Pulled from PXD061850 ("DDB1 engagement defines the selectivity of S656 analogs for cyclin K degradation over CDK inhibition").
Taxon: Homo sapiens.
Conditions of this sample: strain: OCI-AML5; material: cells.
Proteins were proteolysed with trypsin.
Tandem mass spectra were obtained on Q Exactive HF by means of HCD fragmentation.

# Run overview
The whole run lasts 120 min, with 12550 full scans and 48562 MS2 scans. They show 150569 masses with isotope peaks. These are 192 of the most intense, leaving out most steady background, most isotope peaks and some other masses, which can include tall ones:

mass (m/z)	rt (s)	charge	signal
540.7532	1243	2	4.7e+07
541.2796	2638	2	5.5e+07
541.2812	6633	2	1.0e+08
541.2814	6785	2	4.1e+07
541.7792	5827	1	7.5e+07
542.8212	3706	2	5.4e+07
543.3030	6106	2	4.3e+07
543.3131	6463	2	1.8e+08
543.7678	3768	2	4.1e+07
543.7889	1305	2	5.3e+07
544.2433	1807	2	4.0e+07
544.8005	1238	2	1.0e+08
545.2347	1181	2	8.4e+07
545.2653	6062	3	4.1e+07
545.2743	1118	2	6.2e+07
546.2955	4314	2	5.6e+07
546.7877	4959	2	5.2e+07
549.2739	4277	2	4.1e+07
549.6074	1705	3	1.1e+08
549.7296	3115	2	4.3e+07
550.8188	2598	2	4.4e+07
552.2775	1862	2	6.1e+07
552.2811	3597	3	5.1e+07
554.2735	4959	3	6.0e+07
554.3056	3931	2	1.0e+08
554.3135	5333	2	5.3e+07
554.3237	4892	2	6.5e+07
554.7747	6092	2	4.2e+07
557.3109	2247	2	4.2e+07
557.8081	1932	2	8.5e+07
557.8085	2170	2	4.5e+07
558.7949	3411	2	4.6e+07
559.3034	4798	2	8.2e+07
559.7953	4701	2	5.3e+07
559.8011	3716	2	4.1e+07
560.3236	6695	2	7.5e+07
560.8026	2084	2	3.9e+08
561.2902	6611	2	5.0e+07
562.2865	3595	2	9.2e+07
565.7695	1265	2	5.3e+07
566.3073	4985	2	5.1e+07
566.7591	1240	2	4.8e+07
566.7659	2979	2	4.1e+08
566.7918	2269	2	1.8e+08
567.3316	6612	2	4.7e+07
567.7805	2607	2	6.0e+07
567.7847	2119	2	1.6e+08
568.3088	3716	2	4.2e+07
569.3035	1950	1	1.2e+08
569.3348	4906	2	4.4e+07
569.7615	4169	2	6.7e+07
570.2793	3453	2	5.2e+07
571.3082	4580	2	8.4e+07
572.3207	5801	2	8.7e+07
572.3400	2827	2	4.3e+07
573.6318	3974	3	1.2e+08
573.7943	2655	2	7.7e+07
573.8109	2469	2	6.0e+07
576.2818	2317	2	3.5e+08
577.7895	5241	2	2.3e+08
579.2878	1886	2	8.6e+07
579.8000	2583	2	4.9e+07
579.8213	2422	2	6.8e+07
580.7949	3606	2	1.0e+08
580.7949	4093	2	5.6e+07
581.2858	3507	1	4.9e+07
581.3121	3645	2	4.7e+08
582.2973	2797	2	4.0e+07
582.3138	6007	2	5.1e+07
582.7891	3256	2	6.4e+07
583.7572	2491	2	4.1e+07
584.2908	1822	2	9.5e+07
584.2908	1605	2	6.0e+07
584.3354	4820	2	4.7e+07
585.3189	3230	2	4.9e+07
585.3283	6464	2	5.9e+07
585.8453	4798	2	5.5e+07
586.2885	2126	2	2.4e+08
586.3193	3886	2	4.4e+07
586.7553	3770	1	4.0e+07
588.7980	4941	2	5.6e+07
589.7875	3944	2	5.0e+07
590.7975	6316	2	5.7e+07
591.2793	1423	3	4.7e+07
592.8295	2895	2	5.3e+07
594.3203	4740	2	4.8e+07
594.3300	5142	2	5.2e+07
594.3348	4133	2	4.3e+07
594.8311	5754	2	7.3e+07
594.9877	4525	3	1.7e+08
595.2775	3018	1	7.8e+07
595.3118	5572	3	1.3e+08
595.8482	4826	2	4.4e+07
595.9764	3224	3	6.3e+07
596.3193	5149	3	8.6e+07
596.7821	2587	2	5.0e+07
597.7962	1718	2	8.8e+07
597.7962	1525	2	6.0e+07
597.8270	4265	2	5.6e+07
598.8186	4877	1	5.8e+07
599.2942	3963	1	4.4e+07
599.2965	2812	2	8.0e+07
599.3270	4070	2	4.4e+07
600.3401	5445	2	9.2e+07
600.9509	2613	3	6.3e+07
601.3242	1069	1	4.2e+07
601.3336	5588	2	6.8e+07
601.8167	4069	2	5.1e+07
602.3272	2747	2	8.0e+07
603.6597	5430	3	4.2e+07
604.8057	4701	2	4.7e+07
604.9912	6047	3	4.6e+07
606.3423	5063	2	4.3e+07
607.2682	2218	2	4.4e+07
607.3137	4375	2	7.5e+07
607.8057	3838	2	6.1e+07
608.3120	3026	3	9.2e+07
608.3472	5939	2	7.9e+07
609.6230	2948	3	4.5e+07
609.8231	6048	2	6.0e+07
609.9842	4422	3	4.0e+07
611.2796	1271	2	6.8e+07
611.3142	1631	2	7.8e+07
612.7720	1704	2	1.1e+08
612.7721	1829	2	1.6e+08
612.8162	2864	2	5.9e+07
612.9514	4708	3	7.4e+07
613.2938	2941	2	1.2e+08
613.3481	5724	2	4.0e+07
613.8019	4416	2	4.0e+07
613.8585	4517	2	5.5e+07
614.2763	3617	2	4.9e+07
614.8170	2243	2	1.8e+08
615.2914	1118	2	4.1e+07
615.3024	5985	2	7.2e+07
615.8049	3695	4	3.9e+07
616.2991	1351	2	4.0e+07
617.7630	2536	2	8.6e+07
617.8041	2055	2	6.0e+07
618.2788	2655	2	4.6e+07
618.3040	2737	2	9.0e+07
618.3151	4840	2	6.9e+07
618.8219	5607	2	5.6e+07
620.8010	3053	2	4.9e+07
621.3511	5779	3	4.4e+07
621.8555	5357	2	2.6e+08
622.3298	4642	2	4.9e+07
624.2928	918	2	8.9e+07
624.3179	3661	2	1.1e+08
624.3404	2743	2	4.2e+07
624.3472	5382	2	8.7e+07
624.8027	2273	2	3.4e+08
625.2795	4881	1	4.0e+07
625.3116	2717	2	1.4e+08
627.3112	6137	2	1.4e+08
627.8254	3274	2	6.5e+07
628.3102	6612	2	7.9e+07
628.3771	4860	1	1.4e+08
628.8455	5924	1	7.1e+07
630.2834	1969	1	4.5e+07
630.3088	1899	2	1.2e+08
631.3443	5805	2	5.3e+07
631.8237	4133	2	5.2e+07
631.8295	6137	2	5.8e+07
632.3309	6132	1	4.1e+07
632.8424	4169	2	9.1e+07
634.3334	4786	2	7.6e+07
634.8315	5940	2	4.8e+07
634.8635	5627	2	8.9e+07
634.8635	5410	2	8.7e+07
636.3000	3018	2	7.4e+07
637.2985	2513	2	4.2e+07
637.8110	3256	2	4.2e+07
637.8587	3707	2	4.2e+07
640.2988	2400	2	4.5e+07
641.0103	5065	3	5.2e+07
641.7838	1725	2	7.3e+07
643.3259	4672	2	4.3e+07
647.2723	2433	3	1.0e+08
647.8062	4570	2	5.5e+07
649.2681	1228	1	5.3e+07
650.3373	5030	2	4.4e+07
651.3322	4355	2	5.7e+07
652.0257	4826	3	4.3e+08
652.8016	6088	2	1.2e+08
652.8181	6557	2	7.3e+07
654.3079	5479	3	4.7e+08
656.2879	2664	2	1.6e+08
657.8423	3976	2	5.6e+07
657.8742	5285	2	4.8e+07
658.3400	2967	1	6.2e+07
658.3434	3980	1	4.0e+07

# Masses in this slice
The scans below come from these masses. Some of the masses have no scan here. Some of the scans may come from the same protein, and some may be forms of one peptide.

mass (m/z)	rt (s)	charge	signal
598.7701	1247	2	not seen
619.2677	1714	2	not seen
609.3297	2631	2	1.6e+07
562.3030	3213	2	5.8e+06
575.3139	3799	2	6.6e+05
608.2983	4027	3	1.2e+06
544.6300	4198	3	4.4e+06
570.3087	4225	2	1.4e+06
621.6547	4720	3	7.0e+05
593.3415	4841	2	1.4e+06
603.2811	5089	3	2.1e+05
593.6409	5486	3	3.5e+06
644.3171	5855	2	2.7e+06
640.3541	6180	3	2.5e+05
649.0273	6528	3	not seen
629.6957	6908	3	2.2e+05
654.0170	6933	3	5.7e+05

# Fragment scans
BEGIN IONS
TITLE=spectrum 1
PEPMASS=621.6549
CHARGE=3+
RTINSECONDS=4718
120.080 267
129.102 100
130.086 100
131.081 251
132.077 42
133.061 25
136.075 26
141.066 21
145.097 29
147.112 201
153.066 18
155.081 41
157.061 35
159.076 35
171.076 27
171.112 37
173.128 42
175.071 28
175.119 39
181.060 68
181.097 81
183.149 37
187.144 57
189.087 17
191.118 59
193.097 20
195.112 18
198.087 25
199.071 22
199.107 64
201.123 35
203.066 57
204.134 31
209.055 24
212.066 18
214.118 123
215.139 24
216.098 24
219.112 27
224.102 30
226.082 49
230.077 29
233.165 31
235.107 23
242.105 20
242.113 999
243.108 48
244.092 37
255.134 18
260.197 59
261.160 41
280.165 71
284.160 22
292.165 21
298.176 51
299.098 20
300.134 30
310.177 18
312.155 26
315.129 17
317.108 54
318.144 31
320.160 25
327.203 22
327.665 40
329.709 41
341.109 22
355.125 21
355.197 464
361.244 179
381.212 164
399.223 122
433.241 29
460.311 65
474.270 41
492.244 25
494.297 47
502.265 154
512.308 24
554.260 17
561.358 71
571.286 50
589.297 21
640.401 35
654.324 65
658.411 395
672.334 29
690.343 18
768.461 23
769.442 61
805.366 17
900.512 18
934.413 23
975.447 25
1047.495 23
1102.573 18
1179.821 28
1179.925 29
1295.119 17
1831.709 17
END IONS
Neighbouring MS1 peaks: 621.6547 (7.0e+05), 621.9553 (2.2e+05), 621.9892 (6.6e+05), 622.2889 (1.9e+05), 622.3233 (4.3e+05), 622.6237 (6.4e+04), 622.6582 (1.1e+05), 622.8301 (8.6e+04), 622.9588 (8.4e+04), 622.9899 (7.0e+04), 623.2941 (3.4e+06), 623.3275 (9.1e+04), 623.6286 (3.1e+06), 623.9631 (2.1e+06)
Assigned peaks: 120.080 (F immonium), 129.102 (y1-H2O), 130.086 (y1-NH3), 131.081 (int(AS-CO)), 141.066 (int(AS-H2O)), 147.112 (y1), 159.076 (int(AS)), 171.076 (int(ST-H2O)), 171.112 (int(PT-CO)), 173.128 (int(TV-CO)), 175.071 (int(SD-CO)), 181.097 (int(PT-H2O)), 187.144 (int(TI-CO)), 189.087 (int(ST)), 199.107 (int(PT)), 201.123 (int(TV)), 203.066 (int(SD)), 214.118 (a2), 215.139 (int(TI)), 224.102 (b2-H2O), 230.077 (int(DN)), 233.165 (int(IF-CO)), 235.107 (int(FS)), 242.113 (b2), 243.108 (int(NQ)), 260.197 (y2), 261.160 (int(IF)), 280.165 (int(PTV-H2O)), 298.176 (int(PTV)), 299.098 (int(SDN-H2O)), 317.108 (int(SDN)), 327.203 (a3), 329.709 (y6 2+), 355.197 (b3), 361.244 (y3), 399.223 (int(PTVT)), 460.311 (y4), 474.270 (a4), 502.265 (b4), 512.308 (int(PTVTI)), 561.358 (y5), 571.286 (b5-H2O), 589.297 (b5), 640.401 (y6-H2O), 658.411 (y6), 672.334 (b6-H2O), 690.343 (b6), 768.461 (y7-H2O), 769.442 (y7-NH3), 900.512 (y8), 1102.573 (y10)
First choice: (+26)-SQIFSTASDNQPTVTIK (0.90)

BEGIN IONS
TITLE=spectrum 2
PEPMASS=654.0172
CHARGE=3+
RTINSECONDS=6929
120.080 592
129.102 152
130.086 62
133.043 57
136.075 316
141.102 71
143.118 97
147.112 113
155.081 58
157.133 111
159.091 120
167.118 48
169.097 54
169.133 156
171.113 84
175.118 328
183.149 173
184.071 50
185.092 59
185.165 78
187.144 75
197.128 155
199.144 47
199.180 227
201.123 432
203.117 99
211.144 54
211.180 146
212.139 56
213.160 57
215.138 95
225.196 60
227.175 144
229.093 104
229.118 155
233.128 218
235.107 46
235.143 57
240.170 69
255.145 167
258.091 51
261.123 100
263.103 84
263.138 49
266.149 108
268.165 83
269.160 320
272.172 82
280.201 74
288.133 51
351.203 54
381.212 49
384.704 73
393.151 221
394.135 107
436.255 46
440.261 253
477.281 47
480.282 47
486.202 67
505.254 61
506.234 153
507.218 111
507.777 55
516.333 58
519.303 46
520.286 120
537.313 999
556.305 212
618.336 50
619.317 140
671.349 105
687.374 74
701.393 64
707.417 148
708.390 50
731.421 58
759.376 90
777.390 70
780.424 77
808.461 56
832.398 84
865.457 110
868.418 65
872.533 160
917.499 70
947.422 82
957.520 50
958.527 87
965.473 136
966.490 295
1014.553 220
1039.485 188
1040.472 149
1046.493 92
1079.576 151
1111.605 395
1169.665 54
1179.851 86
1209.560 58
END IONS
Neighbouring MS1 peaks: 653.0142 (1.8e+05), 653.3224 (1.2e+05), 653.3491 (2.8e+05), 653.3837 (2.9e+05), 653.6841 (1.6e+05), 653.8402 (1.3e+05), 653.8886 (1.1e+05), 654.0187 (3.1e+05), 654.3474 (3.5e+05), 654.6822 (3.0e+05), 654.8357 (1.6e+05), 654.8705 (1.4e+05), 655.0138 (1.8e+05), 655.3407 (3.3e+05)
Assigned peaks: 120.080 (F immonium), 175.118 (y1), 255.145 (y2-NH3), 266.149 (int(PPA)), 268.165 (int(GIP)), 269.160 (y5 2+), 272.172 (y2), 393.151 (b3), 440.261 (y4), 506.234 (b4), 520.286 (y5-NH3), 537.313 (y5), 619.317 (b5), 707.417 (y7), 759.376 (b7-H2O), 777.390 (b7), 808.461 (y8), 1039.485 (b9)
First choice: (+26)-DNHLLGTFDLTGIPPAPR (0.75)

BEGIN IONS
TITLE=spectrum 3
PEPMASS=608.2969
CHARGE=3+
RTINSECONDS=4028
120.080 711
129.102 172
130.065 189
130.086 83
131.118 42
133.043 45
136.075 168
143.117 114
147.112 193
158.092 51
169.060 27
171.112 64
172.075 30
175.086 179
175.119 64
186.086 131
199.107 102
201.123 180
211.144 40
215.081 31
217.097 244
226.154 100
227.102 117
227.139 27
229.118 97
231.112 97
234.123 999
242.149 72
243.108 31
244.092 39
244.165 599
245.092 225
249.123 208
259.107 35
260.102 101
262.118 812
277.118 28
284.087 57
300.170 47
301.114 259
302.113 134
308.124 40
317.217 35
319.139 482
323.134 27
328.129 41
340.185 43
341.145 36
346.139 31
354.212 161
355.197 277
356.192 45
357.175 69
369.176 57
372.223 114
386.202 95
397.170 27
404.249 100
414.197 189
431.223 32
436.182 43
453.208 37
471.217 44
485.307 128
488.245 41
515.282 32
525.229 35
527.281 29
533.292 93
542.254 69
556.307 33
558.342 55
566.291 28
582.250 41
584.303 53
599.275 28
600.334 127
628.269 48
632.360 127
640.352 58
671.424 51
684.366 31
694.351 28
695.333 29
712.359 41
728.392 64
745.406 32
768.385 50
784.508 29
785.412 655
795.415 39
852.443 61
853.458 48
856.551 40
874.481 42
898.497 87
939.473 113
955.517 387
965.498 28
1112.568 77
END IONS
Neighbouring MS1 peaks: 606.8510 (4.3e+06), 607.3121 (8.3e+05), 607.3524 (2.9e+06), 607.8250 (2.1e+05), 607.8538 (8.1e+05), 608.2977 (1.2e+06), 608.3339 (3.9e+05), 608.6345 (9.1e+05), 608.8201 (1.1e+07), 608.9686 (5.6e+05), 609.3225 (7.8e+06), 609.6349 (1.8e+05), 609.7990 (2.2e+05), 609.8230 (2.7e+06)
Assigned peaks: -
First choice: no peptide assigned
Part of the spectrum fits: NFGIGQDIQPK, charge 2, m/z 608.82; its peaks: 147.112 (y1), 244.165 (y2), 262.118 (b2), 319.139 (b3), 372.223 (y3), 485.307 (y4), 600.334 (y5), 728.392 (y6), 785.412 (y7), 898.497 (y8), 955.517 (y9)

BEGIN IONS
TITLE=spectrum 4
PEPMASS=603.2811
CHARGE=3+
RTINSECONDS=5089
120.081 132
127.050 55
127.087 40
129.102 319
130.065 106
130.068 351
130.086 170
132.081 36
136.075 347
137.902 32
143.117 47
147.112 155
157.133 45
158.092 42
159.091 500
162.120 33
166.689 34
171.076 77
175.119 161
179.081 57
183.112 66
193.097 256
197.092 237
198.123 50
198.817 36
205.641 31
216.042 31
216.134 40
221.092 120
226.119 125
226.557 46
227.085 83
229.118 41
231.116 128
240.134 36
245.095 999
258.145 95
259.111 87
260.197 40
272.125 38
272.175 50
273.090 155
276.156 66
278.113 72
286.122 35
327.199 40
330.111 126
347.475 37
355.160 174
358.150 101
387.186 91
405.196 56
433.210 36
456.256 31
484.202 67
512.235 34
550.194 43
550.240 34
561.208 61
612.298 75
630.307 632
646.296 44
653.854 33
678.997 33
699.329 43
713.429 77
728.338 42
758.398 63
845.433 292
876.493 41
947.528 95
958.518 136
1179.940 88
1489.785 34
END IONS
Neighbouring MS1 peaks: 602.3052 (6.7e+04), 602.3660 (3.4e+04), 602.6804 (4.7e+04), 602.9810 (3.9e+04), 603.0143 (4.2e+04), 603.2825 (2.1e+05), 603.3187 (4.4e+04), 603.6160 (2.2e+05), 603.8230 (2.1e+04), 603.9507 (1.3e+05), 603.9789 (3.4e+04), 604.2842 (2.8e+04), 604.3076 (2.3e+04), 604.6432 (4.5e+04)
Assigned peaks: 129.102 (y1-H2O), 130.068 (y2-NH3 2+), 130.086 (y1-NH3), 136.075 (Y immonium), 147.112 (y1), 159.091 (W immonium), 193.097 (int(GY-CO)), 198.123 (int(PQ-CO)), 216.134 (int(SK)), 221.092 (int(GY)), 226.119 (int(PQ)), 245.095 (a2), 258.145 (y2-H2O), 273.090 (b2), 276.156 (y2), 278.113 (int(GYG)), 330.111 (b3), 355.160 (int(PQE)), 358.150 (int(GNW)), 387.186 (y3-H2O), 405.196 (y3), 484.202 (int(PQEE)), 550.194 (b5), 612.298 (y5-H2O), 630.307 (y5), 758.398 (y6), 845.433 (y7), 958.518 (y8)
First choice: (+26)-DMGYGNWISKPQEEK (0.90)

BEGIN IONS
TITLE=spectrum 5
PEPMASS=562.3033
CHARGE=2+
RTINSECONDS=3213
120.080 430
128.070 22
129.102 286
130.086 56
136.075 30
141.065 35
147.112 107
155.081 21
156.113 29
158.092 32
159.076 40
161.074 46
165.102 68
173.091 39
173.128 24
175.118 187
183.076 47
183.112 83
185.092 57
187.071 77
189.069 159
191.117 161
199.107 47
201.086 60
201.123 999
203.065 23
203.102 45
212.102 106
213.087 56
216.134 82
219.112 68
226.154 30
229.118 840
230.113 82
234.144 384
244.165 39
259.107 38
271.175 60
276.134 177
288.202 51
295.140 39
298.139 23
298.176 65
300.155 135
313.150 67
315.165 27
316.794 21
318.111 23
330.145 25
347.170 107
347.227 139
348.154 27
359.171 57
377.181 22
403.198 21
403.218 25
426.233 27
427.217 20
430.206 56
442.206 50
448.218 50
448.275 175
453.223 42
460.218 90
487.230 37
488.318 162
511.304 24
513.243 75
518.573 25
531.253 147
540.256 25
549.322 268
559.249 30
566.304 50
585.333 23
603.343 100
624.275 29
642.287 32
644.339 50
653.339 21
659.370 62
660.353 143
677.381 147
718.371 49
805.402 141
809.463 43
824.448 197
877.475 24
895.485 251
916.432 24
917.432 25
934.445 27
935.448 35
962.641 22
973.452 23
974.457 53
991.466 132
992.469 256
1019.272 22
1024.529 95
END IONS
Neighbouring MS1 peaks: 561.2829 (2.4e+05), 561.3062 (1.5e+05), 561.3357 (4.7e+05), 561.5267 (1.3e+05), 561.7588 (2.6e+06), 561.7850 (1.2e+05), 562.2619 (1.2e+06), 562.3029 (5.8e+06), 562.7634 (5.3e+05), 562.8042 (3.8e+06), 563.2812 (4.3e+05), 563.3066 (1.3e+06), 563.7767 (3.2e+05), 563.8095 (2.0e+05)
Assigned peaks: 120.080 (F immonium), 129.102 (y1-H2O), 130.086 (y1-NH3), 147.112 (y1), 173.091 (int(EA-CO)), 183.076 (int(EA-H2O)), 185.092 (int(TT-H2O)), 191.117 (int(AF-CO)), 201.086 (int(EA)), 201.123 (a2), 203.102 (int(TT)), 212.102 (int(QT-H2O)), 216.134 (y2-H2O), 219.112 (int(AF)), 229.118 (b2), 230.113 (int(QT)), 234.144 (y2), 276.134 (int(FQ)), 300.155 (b3), 330.145 (int(EAF-H2O)), 347.170 (int(AFQ)), 347.227 (y3), 348.154 (int(EAF)), 359.171 (int(FQT-H2O)), 377.181 (int(FQT)), 403.218 (int(TTIS)), 448.218 (int(AFQT)), 448.275 (y4), 549.322 (y5), 659.370 (y6-H2O), 660.353 (y6-NH3), 677.381 (y6), 824.448 (y7), 877.475 (y8-H2O), 895.485 (y8), 1024.529 (y9)
First choice: VEAFQTTISK (0.99)
Apparently also in the isolation window: MGESDDSILR, charge 2, m/z 561.76; its peaks: 175.118 (y1), 189.069 (b2), 288.202 (y2), 318.111 (b3), 488.318 (y4), 603.343 (y5), 718.371 (y6), 805.402 (y7), 934.445 (y8), 991.466 (y9)

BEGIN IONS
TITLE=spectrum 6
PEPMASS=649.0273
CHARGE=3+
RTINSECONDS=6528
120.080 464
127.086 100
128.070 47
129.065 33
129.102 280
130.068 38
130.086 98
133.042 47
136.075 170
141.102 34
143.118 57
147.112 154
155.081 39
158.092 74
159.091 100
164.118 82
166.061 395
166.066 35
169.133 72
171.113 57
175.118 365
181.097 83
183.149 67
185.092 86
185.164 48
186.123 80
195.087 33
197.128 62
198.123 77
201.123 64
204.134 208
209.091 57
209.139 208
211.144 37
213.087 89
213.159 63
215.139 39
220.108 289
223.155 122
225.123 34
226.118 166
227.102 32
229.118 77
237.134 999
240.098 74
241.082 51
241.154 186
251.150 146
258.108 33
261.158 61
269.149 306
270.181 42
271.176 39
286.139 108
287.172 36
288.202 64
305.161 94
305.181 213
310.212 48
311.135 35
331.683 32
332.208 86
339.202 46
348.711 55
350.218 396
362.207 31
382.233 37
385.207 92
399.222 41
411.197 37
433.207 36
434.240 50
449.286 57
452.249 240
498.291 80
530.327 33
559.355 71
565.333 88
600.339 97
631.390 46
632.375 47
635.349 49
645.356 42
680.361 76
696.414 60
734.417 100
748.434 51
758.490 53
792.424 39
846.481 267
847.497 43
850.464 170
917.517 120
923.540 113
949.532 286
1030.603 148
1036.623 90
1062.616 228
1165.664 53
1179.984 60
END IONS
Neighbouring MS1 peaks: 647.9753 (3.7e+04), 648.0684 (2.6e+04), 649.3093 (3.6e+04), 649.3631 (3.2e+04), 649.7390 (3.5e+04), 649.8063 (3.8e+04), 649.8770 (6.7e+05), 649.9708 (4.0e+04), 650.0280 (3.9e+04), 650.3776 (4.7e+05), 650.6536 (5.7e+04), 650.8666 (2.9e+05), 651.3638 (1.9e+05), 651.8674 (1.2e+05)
Assigned peaks: 127.086 (a1), 155.081 (b1), 158.092 (y1-NH3), 175.118 (y1), 198.123 (a2), 209.091 (b2-NH3), 226.118 (b2), 271.176 (y2-NH3), 288.202 (y2), 348.711 (y6 2+), 411.197 (b4), 559.355 (y5), 696.414 (y6), 923.540 (y9), 1036.623 (y10), 1165.664 (y11)
First choice: (+26)-QAQGLQQELGGLHSALLR (0.40)

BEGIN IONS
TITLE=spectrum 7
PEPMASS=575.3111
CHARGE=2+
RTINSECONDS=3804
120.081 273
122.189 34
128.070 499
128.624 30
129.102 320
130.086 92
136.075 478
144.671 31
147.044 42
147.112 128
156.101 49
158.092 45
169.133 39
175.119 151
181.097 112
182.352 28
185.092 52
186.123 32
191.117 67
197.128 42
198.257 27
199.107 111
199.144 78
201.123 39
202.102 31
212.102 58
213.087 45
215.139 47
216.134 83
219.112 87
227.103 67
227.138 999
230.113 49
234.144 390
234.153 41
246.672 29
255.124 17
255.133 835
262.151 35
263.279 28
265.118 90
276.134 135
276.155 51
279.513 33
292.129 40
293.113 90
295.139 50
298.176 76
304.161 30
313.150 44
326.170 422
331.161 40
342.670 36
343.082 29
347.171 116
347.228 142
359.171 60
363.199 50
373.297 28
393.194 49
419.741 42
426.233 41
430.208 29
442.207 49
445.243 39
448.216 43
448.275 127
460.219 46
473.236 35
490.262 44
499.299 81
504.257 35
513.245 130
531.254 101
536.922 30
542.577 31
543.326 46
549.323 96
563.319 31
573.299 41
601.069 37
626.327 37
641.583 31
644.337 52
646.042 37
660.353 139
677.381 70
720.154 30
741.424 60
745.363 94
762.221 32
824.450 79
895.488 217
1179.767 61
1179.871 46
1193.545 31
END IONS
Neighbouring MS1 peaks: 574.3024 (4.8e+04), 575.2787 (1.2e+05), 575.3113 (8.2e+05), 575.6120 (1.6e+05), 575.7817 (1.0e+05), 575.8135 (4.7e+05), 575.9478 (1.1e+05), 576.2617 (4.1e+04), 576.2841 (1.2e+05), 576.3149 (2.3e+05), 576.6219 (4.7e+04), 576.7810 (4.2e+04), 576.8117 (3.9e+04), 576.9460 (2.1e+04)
Compared with scan 5, this peptide measures about 26.02 Da heavier. Recurring here: that scan's y1, y2, y3, y4, y5, y6, y7 and y8. Moved by the same mass: that scan's b2 to 255.133, b3 to 326.170.
Assigned peaks: 120.081 (F immonium), 129.102 (y1-H2O), 130.086 (y1-NH3), 147.112 (y1), 191.117 (int(AF-CO)), 197.128 (int(TI-H2O)), 201.123 (int(IS)), 212.102 (int(QT-H2O)), 215.139 (int(TI)), 216.134 (y2-H2O), 219.112 (int(AF)), 227.138 (a2), 230.113 (int(QT)), 234.144 (y2), 255.133 (b2), 276.134 (int(FQ)), 298.176 (a3), 313.150 (int(QTT-H2O)), 326.170 (b3), 331.161 (int(QTT)), 347.171 (int(AFQ)), 347.228 (y3), 445.243 (a4), 448.216 (int(AFQT)), 448.275 (y4), 473.236 (b4), 504.257 (y9-NH3 2+), 549.323 (y5), 660.353 (y6-NH3), 677.381 (y6), 824.450 (y7), 895.488 (y8)
First choice: (+26)-VEAFQTTISK (0.90)

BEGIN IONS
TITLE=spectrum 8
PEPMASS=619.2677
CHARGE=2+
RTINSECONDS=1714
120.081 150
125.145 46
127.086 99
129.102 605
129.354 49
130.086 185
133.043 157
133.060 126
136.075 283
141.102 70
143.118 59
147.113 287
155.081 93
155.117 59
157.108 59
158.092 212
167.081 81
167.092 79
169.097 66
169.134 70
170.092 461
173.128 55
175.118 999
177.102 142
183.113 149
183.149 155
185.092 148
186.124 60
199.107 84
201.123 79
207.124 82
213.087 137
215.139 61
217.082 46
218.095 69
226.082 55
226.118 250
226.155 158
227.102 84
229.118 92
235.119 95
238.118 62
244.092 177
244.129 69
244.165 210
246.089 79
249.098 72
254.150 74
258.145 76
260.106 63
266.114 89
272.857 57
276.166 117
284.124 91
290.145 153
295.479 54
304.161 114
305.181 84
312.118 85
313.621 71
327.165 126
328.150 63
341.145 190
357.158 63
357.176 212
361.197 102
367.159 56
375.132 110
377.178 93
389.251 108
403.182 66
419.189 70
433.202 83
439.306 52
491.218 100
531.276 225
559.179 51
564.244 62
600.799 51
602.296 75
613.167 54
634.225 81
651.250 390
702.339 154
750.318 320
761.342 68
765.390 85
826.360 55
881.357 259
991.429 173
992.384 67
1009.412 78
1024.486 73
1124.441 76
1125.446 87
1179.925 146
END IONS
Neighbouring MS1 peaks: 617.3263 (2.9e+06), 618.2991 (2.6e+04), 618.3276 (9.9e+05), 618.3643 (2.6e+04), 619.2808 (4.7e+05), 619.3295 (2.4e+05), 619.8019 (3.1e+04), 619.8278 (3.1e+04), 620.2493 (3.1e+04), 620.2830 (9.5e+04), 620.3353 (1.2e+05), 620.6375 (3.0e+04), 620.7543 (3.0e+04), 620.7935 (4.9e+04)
Assigned peaks: 133.043 (C(cam) immonium), 157.108 (y1-H2O), 158.092 (y1-NH3), 175.118 (y1), 201.123 (a2), 229.118 (b2), 290.145 (y2), 357.176 (b3), 375.132 (int(N(deam)QM)), 377.178 (y3), 491.218 (y4), 634.225 (y5-NH3), 651.250 (y5), 750.318 (y6), 881.357 (y7), 992.384 (y8-NH3), 1009.412 (y8), 1124.441 (y9), 1125.446 (y9 13C)
First choice: IN(deam)QMVC(cam)NSDR (0.99)

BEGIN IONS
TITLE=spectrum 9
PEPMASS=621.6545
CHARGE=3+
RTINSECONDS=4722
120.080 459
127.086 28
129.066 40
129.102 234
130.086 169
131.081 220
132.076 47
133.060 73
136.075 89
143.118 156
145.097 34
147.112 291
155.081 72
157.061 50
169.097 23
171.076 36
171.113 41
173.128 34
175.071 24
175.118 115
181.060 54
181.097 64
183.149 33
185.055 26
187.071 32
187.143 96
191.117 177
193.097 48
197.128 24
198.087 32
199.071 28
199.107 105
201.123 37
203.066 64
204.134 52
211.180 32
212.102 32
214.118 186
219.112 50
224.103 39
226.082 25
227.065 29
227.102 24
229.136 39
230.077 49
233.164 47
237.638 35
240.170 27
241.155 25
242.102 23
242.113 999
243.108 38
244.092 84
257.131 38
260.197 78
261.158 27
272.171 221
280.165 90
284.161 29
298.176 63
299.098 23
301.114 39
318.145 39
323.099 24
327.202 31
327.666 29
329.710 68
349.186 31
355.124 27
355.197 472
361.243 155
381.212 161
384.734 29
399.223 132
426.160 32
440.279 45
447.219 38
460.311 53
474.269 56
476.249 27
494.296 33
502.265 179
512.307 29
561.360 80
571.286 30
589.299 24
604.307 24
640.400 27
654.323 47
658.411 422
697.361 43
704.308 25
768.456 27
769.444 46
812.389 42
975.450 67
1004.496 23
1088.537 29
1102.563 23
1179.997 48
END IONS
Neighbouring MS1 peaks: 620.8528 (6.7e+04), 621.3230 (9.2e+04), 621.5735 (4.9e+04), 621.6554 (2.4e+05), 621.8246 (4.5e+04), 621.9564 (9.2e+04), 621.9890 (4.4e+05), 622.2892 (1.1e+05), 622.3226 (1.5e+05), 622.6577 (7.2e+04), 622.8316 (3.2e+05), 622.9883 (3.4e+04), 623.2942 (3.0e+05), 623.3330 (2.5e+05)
The same precursor as scan 1 and at about the same time. Shared peaks include scan 1's y1, y2, y3, y4, y5, y6, y6 2+ and y10.
Assigned peaks: 120.080 (F immonium), 129.102 (y1-H2O), 130.086 (y1-NH3), 147.112 (y1), 171.113 (int(PT-CO)), 173.128 (int(TV-CO)), 175.071 (int(SD-CO)), 181.097 (int(PT-H2O)), 185.055 (int(SD-H2O)), 199.107 (int(PT)), 201.123 (int(TV)), 203.066 (int(SD)), 214.118 (a2), 224.103 (b2-H2O), 230.077 (int(DN)), 233.164 (int(IF-CO)), 242.113 (b2), 243.108 (int(NQ)), 260.197 (y2), 261.158 (int(IF)), 280.165 (int(PTV-H2O)), 298.176 (int(PTV)), 327.202 (a3), 329.710 (y6 2+), 355.197 (b3), 361.243 (y3), 384.734 (y7-H2O 2+), 399.223 (int(PTVT)), 460.311 (y4), 474.269 (a4), 476.249 (int(QIFS)), 502.265 (b4), 512.307 (int(PTVTI)), 561.360 (y5), 571.286 (b5-H2O), 589.299 (b5), 640.400 (y6-H2O), 658.411 (y6), 768.456 (y7-H2O), 769.444 (y7-NH3), 1102.563 (y10)
First choice: (+26)-SQIFSTASDNQPTVTIK (0.90)

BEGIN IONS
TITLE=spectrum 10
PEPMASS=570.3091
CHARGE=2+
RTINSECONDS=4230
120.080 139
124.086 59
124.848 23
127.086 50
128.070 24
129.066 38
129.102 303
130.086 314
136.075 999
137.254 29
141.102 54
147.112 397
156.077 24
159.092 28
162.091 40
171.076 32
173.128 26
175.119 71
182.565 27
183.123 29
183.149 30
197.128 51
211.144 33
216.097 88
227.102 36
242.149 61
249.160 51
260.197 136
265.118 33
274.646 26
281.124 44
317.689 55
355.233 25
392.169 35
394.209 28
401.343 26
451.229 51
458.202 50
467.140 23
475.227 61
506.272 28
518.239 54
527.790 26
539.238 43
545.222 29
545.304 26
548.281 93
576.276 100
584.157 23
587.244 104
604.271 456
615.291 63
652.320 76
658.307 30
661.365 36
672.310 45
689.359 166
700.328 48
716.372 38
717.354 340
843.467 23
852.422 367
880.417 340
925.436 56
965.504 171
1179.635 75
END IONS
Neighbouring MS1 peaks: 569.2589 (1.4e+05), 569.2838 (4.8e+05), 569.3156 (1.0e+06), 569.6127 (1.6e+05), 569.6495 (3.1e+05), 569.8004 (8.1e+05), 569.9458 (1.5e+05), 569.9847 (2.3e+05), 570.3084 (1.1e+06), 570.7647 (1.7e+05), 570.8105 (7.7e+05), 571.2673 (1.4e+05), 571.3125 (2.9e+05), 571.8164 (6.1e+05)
Assigned peaks: 129.102 (y1-H2O), 130.086 (y1-NH3), 136.075 (Y immonium), 147.112 (y1), 183.123 (b1), 260.197 (y2), 458.202 (b3-NH3), 475.227 (b3), 576.276 (a4), 587.244 (b4-NH3), 604.271 (b4), 689.359 (a5), 700.328 (b5-NH3), 717.354 (b5), 852.422 (a6), 880.417 (b6)
First choice: (+26)-RYEEIYLK (0.85)

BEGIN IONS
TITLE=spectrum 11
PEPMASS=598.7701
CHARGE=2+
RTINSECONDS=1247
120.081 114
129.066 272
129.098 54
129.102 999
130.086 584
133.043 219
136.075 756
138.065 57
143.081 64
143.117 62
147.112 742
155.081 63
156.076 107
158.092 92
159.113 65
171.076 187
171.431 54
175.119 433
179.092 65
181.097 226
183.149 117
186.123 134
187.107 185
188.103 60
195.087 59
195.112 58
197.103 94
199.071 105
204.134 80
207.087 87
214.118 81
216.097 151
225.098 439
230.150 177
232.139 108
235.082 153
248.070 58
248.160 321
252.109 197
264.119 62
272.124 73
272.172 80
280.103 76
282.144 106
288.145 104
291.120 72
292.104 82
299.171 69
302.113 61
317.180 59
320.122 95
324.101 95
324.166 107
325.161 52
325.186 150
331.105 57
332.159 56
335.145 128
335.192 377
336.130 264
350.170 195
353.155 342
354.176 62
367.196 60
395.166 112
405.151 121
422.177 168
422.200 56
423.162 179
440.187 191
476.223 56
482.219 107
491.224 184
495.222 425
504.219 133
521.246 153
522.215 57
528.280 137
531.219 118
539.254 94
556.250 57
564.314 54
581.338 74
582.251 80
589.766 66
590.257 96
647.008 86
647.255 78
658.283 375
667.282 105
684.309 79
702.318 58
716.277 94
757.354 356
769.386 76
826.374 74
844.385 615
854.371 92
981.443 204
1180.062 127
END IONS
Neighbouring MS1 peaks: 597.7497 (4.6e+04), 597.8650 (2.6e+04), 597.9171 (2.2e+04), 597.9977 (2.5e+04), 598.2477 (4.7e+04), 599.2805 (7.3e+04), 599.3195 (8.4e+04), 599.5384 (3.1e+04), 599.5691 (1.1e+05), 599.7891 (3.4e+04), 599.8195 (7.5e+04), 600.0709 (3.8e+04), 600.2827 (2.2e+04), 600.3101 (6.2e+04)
Assigned peaks: 129.102 (y1-H2O), 130.086 (y1-NH3), 133.043 (C(cam) immonium), 136.075 (Y immonium), 147.112 (y1), 159.113 (int(SV-CO)), 187.107 (int(SV)), 188.103 (a2), 197.103 (int(HS-CO)), 199.071 (b2-NH3), 207.087 (int(HS-H2O)), 216.097 (b2), 225.098 (int(HS)), 230.150 (y2-H2O), 248.070 (int(C(cam)S)), 248.160 (y2), 252.109 (int(NH)), 317.180 (y3-H2O), 324.101 (int(YC(cam))), 324.166 (int(HSV)), 325.161 (a3), 332.159 (int(SVY-H2O)), 335.145 (b3-H2O), 335.192 (y3), 336.130 (b3-NH3), 350.170 (int(SVY)), 353.155 (b3), 422.177 (b4-H2O), 423.162 (b4-NH3), 440.187 (b4), 482.219 (y8-H2O 2+), 491.224 (y8 2+), 495.222 (y4), 521.246 (b5-H2O), 539.254 (b5), 589.766 (parent-H2O 2+), 590.257 (parent-NH3 2+), 658.283 (y5), 684.309 (b6-H2O), 702.318 (b6), 757.354 (y6), 826.374 (y7-H2O), 844.385 (y7), 981.443 (y8)
First choice: TNHSVYC(cam)STK (0.99)

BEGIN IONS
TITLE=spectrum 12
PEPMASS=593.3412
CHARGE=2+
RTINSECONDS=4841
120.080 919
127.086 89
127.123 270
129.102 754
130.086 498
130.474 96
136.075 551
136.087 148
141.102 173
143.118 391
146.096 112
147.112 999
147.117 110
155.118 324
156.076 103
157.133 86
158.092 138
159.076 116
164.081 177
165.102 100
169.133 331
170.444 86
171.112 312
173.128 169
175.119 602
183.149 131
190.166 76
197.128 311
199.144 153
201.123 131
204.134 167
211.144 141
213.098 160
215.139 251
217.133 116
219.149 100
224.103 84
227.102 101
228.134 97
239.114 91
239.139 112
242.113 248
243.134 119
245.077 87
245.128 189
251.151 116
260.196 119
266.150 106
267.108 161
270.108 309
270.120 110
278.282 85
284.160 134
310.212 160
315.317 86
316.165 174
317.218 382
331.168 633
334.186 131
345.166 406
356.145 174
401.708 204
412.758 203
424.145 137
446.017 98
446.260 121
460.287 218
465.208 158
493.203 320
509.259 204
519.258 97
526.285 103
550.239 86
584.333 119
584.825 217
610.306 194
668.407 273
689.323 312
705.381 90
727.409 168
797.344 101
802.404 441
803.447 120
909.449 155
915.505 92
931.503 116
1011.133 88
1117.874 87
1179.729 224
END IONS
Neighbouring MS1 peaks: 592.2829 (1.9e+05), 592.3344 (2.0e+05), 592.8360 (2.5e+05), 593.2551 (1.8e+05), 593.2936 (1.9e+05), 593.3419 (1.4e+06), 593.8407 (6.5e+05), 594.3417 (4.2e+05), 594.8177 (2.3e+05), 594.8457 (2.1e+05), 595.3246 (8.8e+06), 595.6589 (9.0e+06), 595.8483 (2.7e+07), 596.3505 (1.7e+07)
Assigned peaks: 127.123 (a1), 129.102 (y1-H2O), 130.086 (y1-NH3), 147.112 (y1), 155.118 (b1), 260.196 (y2), 266.150 (b2-H2O), 284.160 (b2), 317.218 (y3), 446.260 (y4), 509.259 (b4-NH3), 526.285 (b4), 584.333 (parent-H2O 2+), 584.825 (parent-NH3 2+), 610.306 (b5-NH3), 909.449 (b8-NH3)
First choice: (+26)-KEELTLEGIK (0.85)

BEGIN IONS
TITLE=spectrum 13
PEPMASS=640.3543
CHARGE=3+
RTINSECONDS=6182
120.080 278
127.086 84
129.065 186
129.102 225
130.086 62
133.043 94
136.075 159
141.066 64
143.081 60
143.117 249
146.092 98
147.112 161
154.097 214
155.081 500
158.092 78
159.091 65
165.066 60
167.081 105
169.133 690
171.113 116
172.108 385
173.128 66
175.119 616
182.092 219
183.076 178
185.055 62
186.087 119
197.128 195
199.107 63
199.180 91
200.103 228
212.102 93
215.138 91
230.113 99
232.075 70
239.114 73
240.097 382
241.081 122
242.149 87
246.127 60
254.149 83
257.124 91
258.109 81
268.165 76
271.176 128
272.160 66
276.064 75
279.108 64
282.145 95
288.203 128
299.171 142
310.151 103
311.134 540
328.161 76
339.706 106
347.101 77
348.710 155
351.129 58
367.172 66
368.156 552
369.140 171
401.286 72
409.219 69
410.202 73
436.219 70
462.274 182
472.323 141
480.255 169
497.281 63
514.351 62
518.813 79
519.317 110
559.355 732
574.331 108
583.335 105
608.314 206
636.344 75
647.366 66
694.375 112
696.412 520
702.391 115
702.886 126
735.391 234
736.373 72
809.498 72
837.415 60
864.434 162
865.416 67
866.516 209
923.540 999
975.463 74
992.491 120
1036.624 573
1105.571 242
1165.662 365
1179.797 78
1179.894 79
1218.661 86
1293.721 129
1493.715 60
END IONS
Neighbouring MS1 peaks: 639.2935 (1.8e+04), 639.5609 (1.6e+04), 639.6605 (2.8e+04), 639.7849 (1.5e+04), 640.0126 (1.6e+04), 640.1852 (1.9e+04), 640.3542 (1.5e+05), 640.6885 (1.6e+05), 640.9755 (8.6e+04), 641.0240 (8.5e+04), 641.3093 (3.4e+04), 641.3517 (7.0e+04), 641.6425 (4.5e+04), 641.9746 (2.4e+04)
Assigned peaks: 143.117 (int(GL-CO)), 158.092 (y1-NH3), 171.113 (int(GL)), 172.108 (a2), 175.119 (y1), 182.092 (b2-H2O), 183.076 (b2-NH3), 186.087 (int(QG)), 200.103 (b2), 230.113 (int(QE-CO)), 240.097 (int(QE-H2O)), 242.149 (int(LQ)), 254.149 (int(SAL-H2O)), 257.124 (int(QQ)), 258.109 (int(QE)), 271.176 (y2-NH3), 272.160 (int(SAL)), 288.203 (y2), 299.171 (int(QGL)), 310.151 (b3-H2O), 311.134 (b3-NH3), 328.161 (b3), 339.706 (y6-H2O 2+), 348.710 (y6 2+), 367.172 (b4-H2O), 368.156 (b4-NH3), 401.286 (y3), 409.219 (int(LHSA)), 462.274 (y9 2+), 472.323 (y4), 480.255 (b5-H2O), 518.813 (y10 2+), 559.355 (y5), 574.331 (y11-H2O 2+), 583.335 (y11 2+), 608.314 (b6-H2O), 647.366 (y12 2+), 696.412 (y6), 702.391 (y13-H2O 2+), 702.886 (y13-NH3 2+), 736.373 (b7-H2O), 809.498 (y7), 865.416 (b8-H2O), 866.516 (y8), 923.540 (y9), 1036.624 (y10), 1165.662 (y11), 1293.721 (y12)
First choice: QAQGLQQELGGLHSALLR (0.99)

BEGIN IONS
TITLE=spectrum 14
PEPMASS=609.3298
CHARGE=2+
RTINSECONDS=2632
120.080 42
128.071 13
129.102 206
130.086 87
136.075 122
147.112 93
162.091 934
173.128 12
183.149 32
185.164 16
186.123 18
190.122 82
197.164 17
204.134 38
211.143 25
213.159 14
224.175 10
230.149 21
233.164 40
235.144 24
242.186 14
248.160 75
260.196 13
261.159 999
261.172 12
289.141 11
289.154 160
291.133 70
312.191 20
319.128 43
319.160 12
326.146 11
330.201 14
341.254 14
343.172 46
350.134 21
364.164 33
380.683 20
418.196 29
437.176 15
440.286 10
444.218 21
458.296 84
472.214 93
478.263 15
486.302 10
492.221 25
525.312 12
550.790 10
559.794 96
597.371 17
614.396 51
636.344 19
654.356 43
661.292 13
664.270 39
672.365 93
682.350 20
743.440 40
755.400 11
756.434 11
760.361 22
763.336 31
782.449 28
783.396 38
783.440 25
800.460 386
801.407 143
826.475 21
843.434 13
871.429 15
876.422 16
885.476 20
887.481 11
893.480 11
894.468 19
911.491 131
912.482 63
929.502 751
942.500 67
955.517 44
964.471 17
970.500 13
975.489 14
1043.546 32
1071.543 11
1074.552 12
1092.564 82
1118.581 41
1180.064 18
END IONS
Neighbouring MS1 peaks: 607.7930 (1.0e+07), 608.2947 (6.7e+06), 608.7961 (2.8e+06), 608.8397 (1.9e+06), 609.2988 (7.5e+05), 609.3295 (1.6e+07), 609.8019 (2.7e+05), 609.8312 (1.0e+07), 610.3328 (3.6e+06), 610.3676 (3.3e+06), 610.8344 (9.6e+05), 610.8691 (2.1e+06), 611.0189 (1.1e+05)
Assigned peaks: 129.102 (y1-H2O), 130.086 (y1-NH3), 136.075 (Y immonium), 147.112 (y1), 183.149 (int(PL-CO)), 211.143 (int(PL)), 230.149 (y2-H2O), 248.160 (y2), 261.159 (a2), 289.154 (b2), 312.191 (int(PLT)), 343.172 (int(GER)), 350.134 (int(YEG)), 380.683 (b6 2+), 418.196 (b3), 440.286 (y4-H2O), 458.296 (y4), 472.214 (int(EGER)), 597.371 (y5-NH3), 614.396 (y5), 743.440 (y6), 760.361 (b6), 782.449 (y7-H2O), 783.440 (y7-NH3), 800.460 (y7), 911.491 (y8-H2O), 912.482 (y8-NH3), 929.502 (y8), 942.500 (a8), 970.500 (b8), 1043.546 (a9), 1071.543 (b9), 1074.552 (y9-H2O), 1092.564 (y9)
First choice: (+26)-VYEGERPLTK (0.50)

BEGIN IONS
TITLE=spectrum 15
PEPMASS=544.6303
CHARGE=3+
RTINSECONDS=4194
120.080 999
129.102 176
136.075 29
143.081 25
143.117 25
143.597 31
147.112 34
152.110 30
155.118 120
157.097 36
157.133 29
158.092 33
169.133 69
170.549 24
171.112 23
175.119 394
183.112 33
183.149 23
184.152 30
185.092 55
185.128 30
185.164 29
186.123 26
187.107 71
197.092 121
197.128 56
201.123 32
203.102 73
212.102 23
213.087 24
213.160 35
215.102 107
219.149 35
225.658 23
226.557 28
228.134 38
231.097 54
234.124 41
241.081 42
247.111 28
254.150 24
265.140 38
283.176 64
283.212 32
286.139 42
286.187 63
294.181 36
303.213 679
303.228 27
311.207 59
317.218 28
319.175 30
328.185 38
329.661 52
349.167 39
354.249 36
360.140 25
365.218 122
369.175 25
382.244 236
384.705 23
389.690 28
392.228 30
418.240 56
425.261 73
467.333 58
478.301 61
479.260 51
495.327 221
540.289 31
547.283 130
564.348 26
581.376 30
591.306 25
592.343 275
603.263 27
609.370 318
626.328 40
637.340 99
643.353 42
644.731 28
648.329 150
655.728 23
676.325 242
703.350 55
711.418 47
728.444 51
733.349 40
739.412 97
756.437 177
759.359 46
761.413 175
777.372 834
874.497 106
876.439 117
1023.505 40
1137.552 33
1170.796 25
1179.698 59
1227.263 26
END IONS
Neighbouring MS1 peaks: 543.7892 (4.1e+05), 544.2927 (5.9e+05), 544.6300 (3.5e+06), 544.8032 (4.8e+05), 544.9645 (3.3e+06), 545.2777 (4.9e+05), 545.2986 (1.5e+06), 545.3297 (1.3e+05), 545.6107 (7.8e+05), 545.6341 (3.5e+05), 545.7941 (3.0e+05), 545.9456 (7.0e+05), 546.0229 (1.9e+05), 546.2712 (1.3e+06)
Assigned peaks: 120.080 (F immonium), 129.102 (int(GV-CO)), 143.117 (int(VA-CO)), 143.597 (y2-NH3 2+), 152.110 (y2 2+), 155.118 (b1), 157.097 (int(GV)), 157.133 (int(AI-CO)), 158.092 (y1-NH3), 171.112 (int(VA)), 175.119 (y1), 183.112 (b4-NH3 2+), 185.128 (int(AI)), 201.123 (int(VT)), 203.102 (int(TE-CO)), 213.087 (int(TE-H2O)), 228.134 (int(IN)), 231.097 (int(TE)), 265.140 (y4-H2O 2+), 283.212 (a3), 286.187 (y2-NH3), 294.181 (b3-NH3), 303.213 (y2), 311.207 (b3), 329.661 (y5-H2O 2+), 354.249 (a4), 360.140 (int(TEE)), 365.218 (b4-NH3), 382.244 (b4), 418.240 (y3), 467.333 (a5), 478.301 (b5-NH3), 495.327 (b5), 547.283 (y4), 581.376 (a6), 592.343 (b6-NH3), 609.370 (b6), 676.325 (y5), 728.444 (a7), 739.412 (b7-NH3), 756.437 (b7), 759.359 (y6-H2O), 777.372 (y6), 876.439 (y7), 1023.505 (y8), 1137.552 (y9)
First choice: (+26)-KGVAINFVTEEDKR (0.80)

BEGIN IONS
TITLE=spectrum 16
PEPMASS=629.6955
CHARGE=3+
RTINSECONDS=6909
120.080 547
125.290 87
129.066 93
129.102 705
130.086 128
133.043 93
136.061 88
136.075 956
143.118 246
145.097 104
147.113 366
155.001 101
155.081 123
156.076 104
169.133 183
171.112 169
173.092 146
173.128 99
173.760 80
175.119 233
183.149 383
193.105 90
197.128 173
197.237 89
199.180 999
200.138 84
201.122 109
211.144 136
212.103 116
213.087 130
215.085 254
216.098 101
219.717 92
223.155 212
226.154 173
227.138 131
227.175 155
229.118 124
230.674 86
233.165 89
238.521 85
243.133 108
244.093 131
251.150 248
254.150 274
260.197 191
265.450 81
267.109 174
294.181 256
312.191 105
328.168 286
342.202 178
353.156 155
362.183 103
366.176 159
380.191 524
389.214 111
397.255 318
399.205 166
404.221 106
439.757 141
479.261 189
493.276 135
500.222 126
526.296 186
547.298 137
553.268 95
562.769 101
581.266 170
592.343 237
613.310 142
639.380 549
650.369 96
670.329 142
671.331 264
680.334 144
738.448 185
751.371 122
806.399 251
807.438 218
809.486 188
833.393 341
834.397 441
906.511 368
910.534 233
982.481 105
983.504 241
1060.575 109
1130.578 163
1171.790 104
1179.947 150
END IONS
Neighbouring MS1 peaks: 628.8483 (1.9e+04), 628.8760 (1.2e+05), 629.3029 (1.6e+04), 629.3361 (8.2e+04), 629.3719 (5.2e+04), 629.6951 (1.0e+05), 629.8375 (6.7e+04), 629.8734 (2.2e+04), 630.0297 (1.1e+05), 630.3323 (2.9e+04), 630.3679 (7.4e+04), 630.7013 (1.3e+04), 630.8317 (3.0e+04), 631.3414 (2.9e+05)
Assigned peaks: 129.102 (y1-H2O), 130.086 (y1-NH3), 147.113 (y1), 199.180 (a2), 227.175 (b2), 260.197 (y2), 342.202 (b3), 353.156 (int(HTN)), 362.183 (int(LEH-H2O)), 366.176 (int(DLH)), 380.191 (int(LEH)), 397.255 (y3), 404.221 (b7 2+), 479.261 (int(IDLH)), 493.276 (int(LEHI)), 526.296 (y4), 592.343 (b5), 639.380 (y5), 738.448 (y6), 807.438 (b7), 809.486 (y7), 906.511 (b8), 910.534 (y8), 1060.575 (b10-H2O)
First choice: LIDLHTNVATAVLEHIK (0.99)

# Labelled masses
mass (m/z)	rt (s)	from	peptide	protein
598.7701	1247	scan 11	TNHSVYC(cam)STK	DCXR
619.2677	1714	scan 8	IN(deam)QMVC(cam)NSDR	RB1
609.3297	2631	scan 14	(+26)-VYEGERPLTK (uncertain)	HSPA5, if the peptide is right
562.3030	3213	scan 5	VEAFQTTISK	PSME2
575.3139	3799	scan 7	(+26)-VEAFQTTISK	PSME2
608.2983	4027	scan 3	no label	-
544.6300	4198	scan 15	(+26)-KGVAINFVTEEDKR (uncertain)	EIF4A2, if the peptide is right
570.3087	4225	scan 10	(+26)-RYEEIYLK	RB1
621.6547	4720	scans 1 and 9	(+26)-SQIFSTASDNQPTVTIK	HSPA5
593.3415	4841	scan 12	(+26)-KEELTLEGIK	EIF4A2
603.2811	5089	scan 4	(+26)-DMGYGNWISKPQEEK	ADAR
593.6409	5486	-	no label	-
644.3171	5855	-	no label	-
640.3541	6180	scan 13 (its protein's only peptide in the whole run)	QAQGLQQELGGLHSALLR	INTS2 (rests on one peptide)
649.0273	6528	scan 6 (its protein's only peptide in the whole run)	(+26)-QAQGLQQELGGLHSALLR (only a guess)	INTS2, if the peptide is right (rests on one peptide)
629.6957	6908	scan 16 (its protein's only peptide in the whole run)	LIDLHTNVATAVLEHIK	SCFD1 (rests on one peptide)
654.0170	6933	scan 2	(+26)-DNHLLGTFDLTGIPPAPR (uncertain)	HSPA5, if the peptide is right

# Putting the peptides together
- Scans 8 and 10: 2 peptides of Retinoblastoma-associated protein (RB1, P06400). These scans cover residues 320-327 and 848-857 of its 928 residues.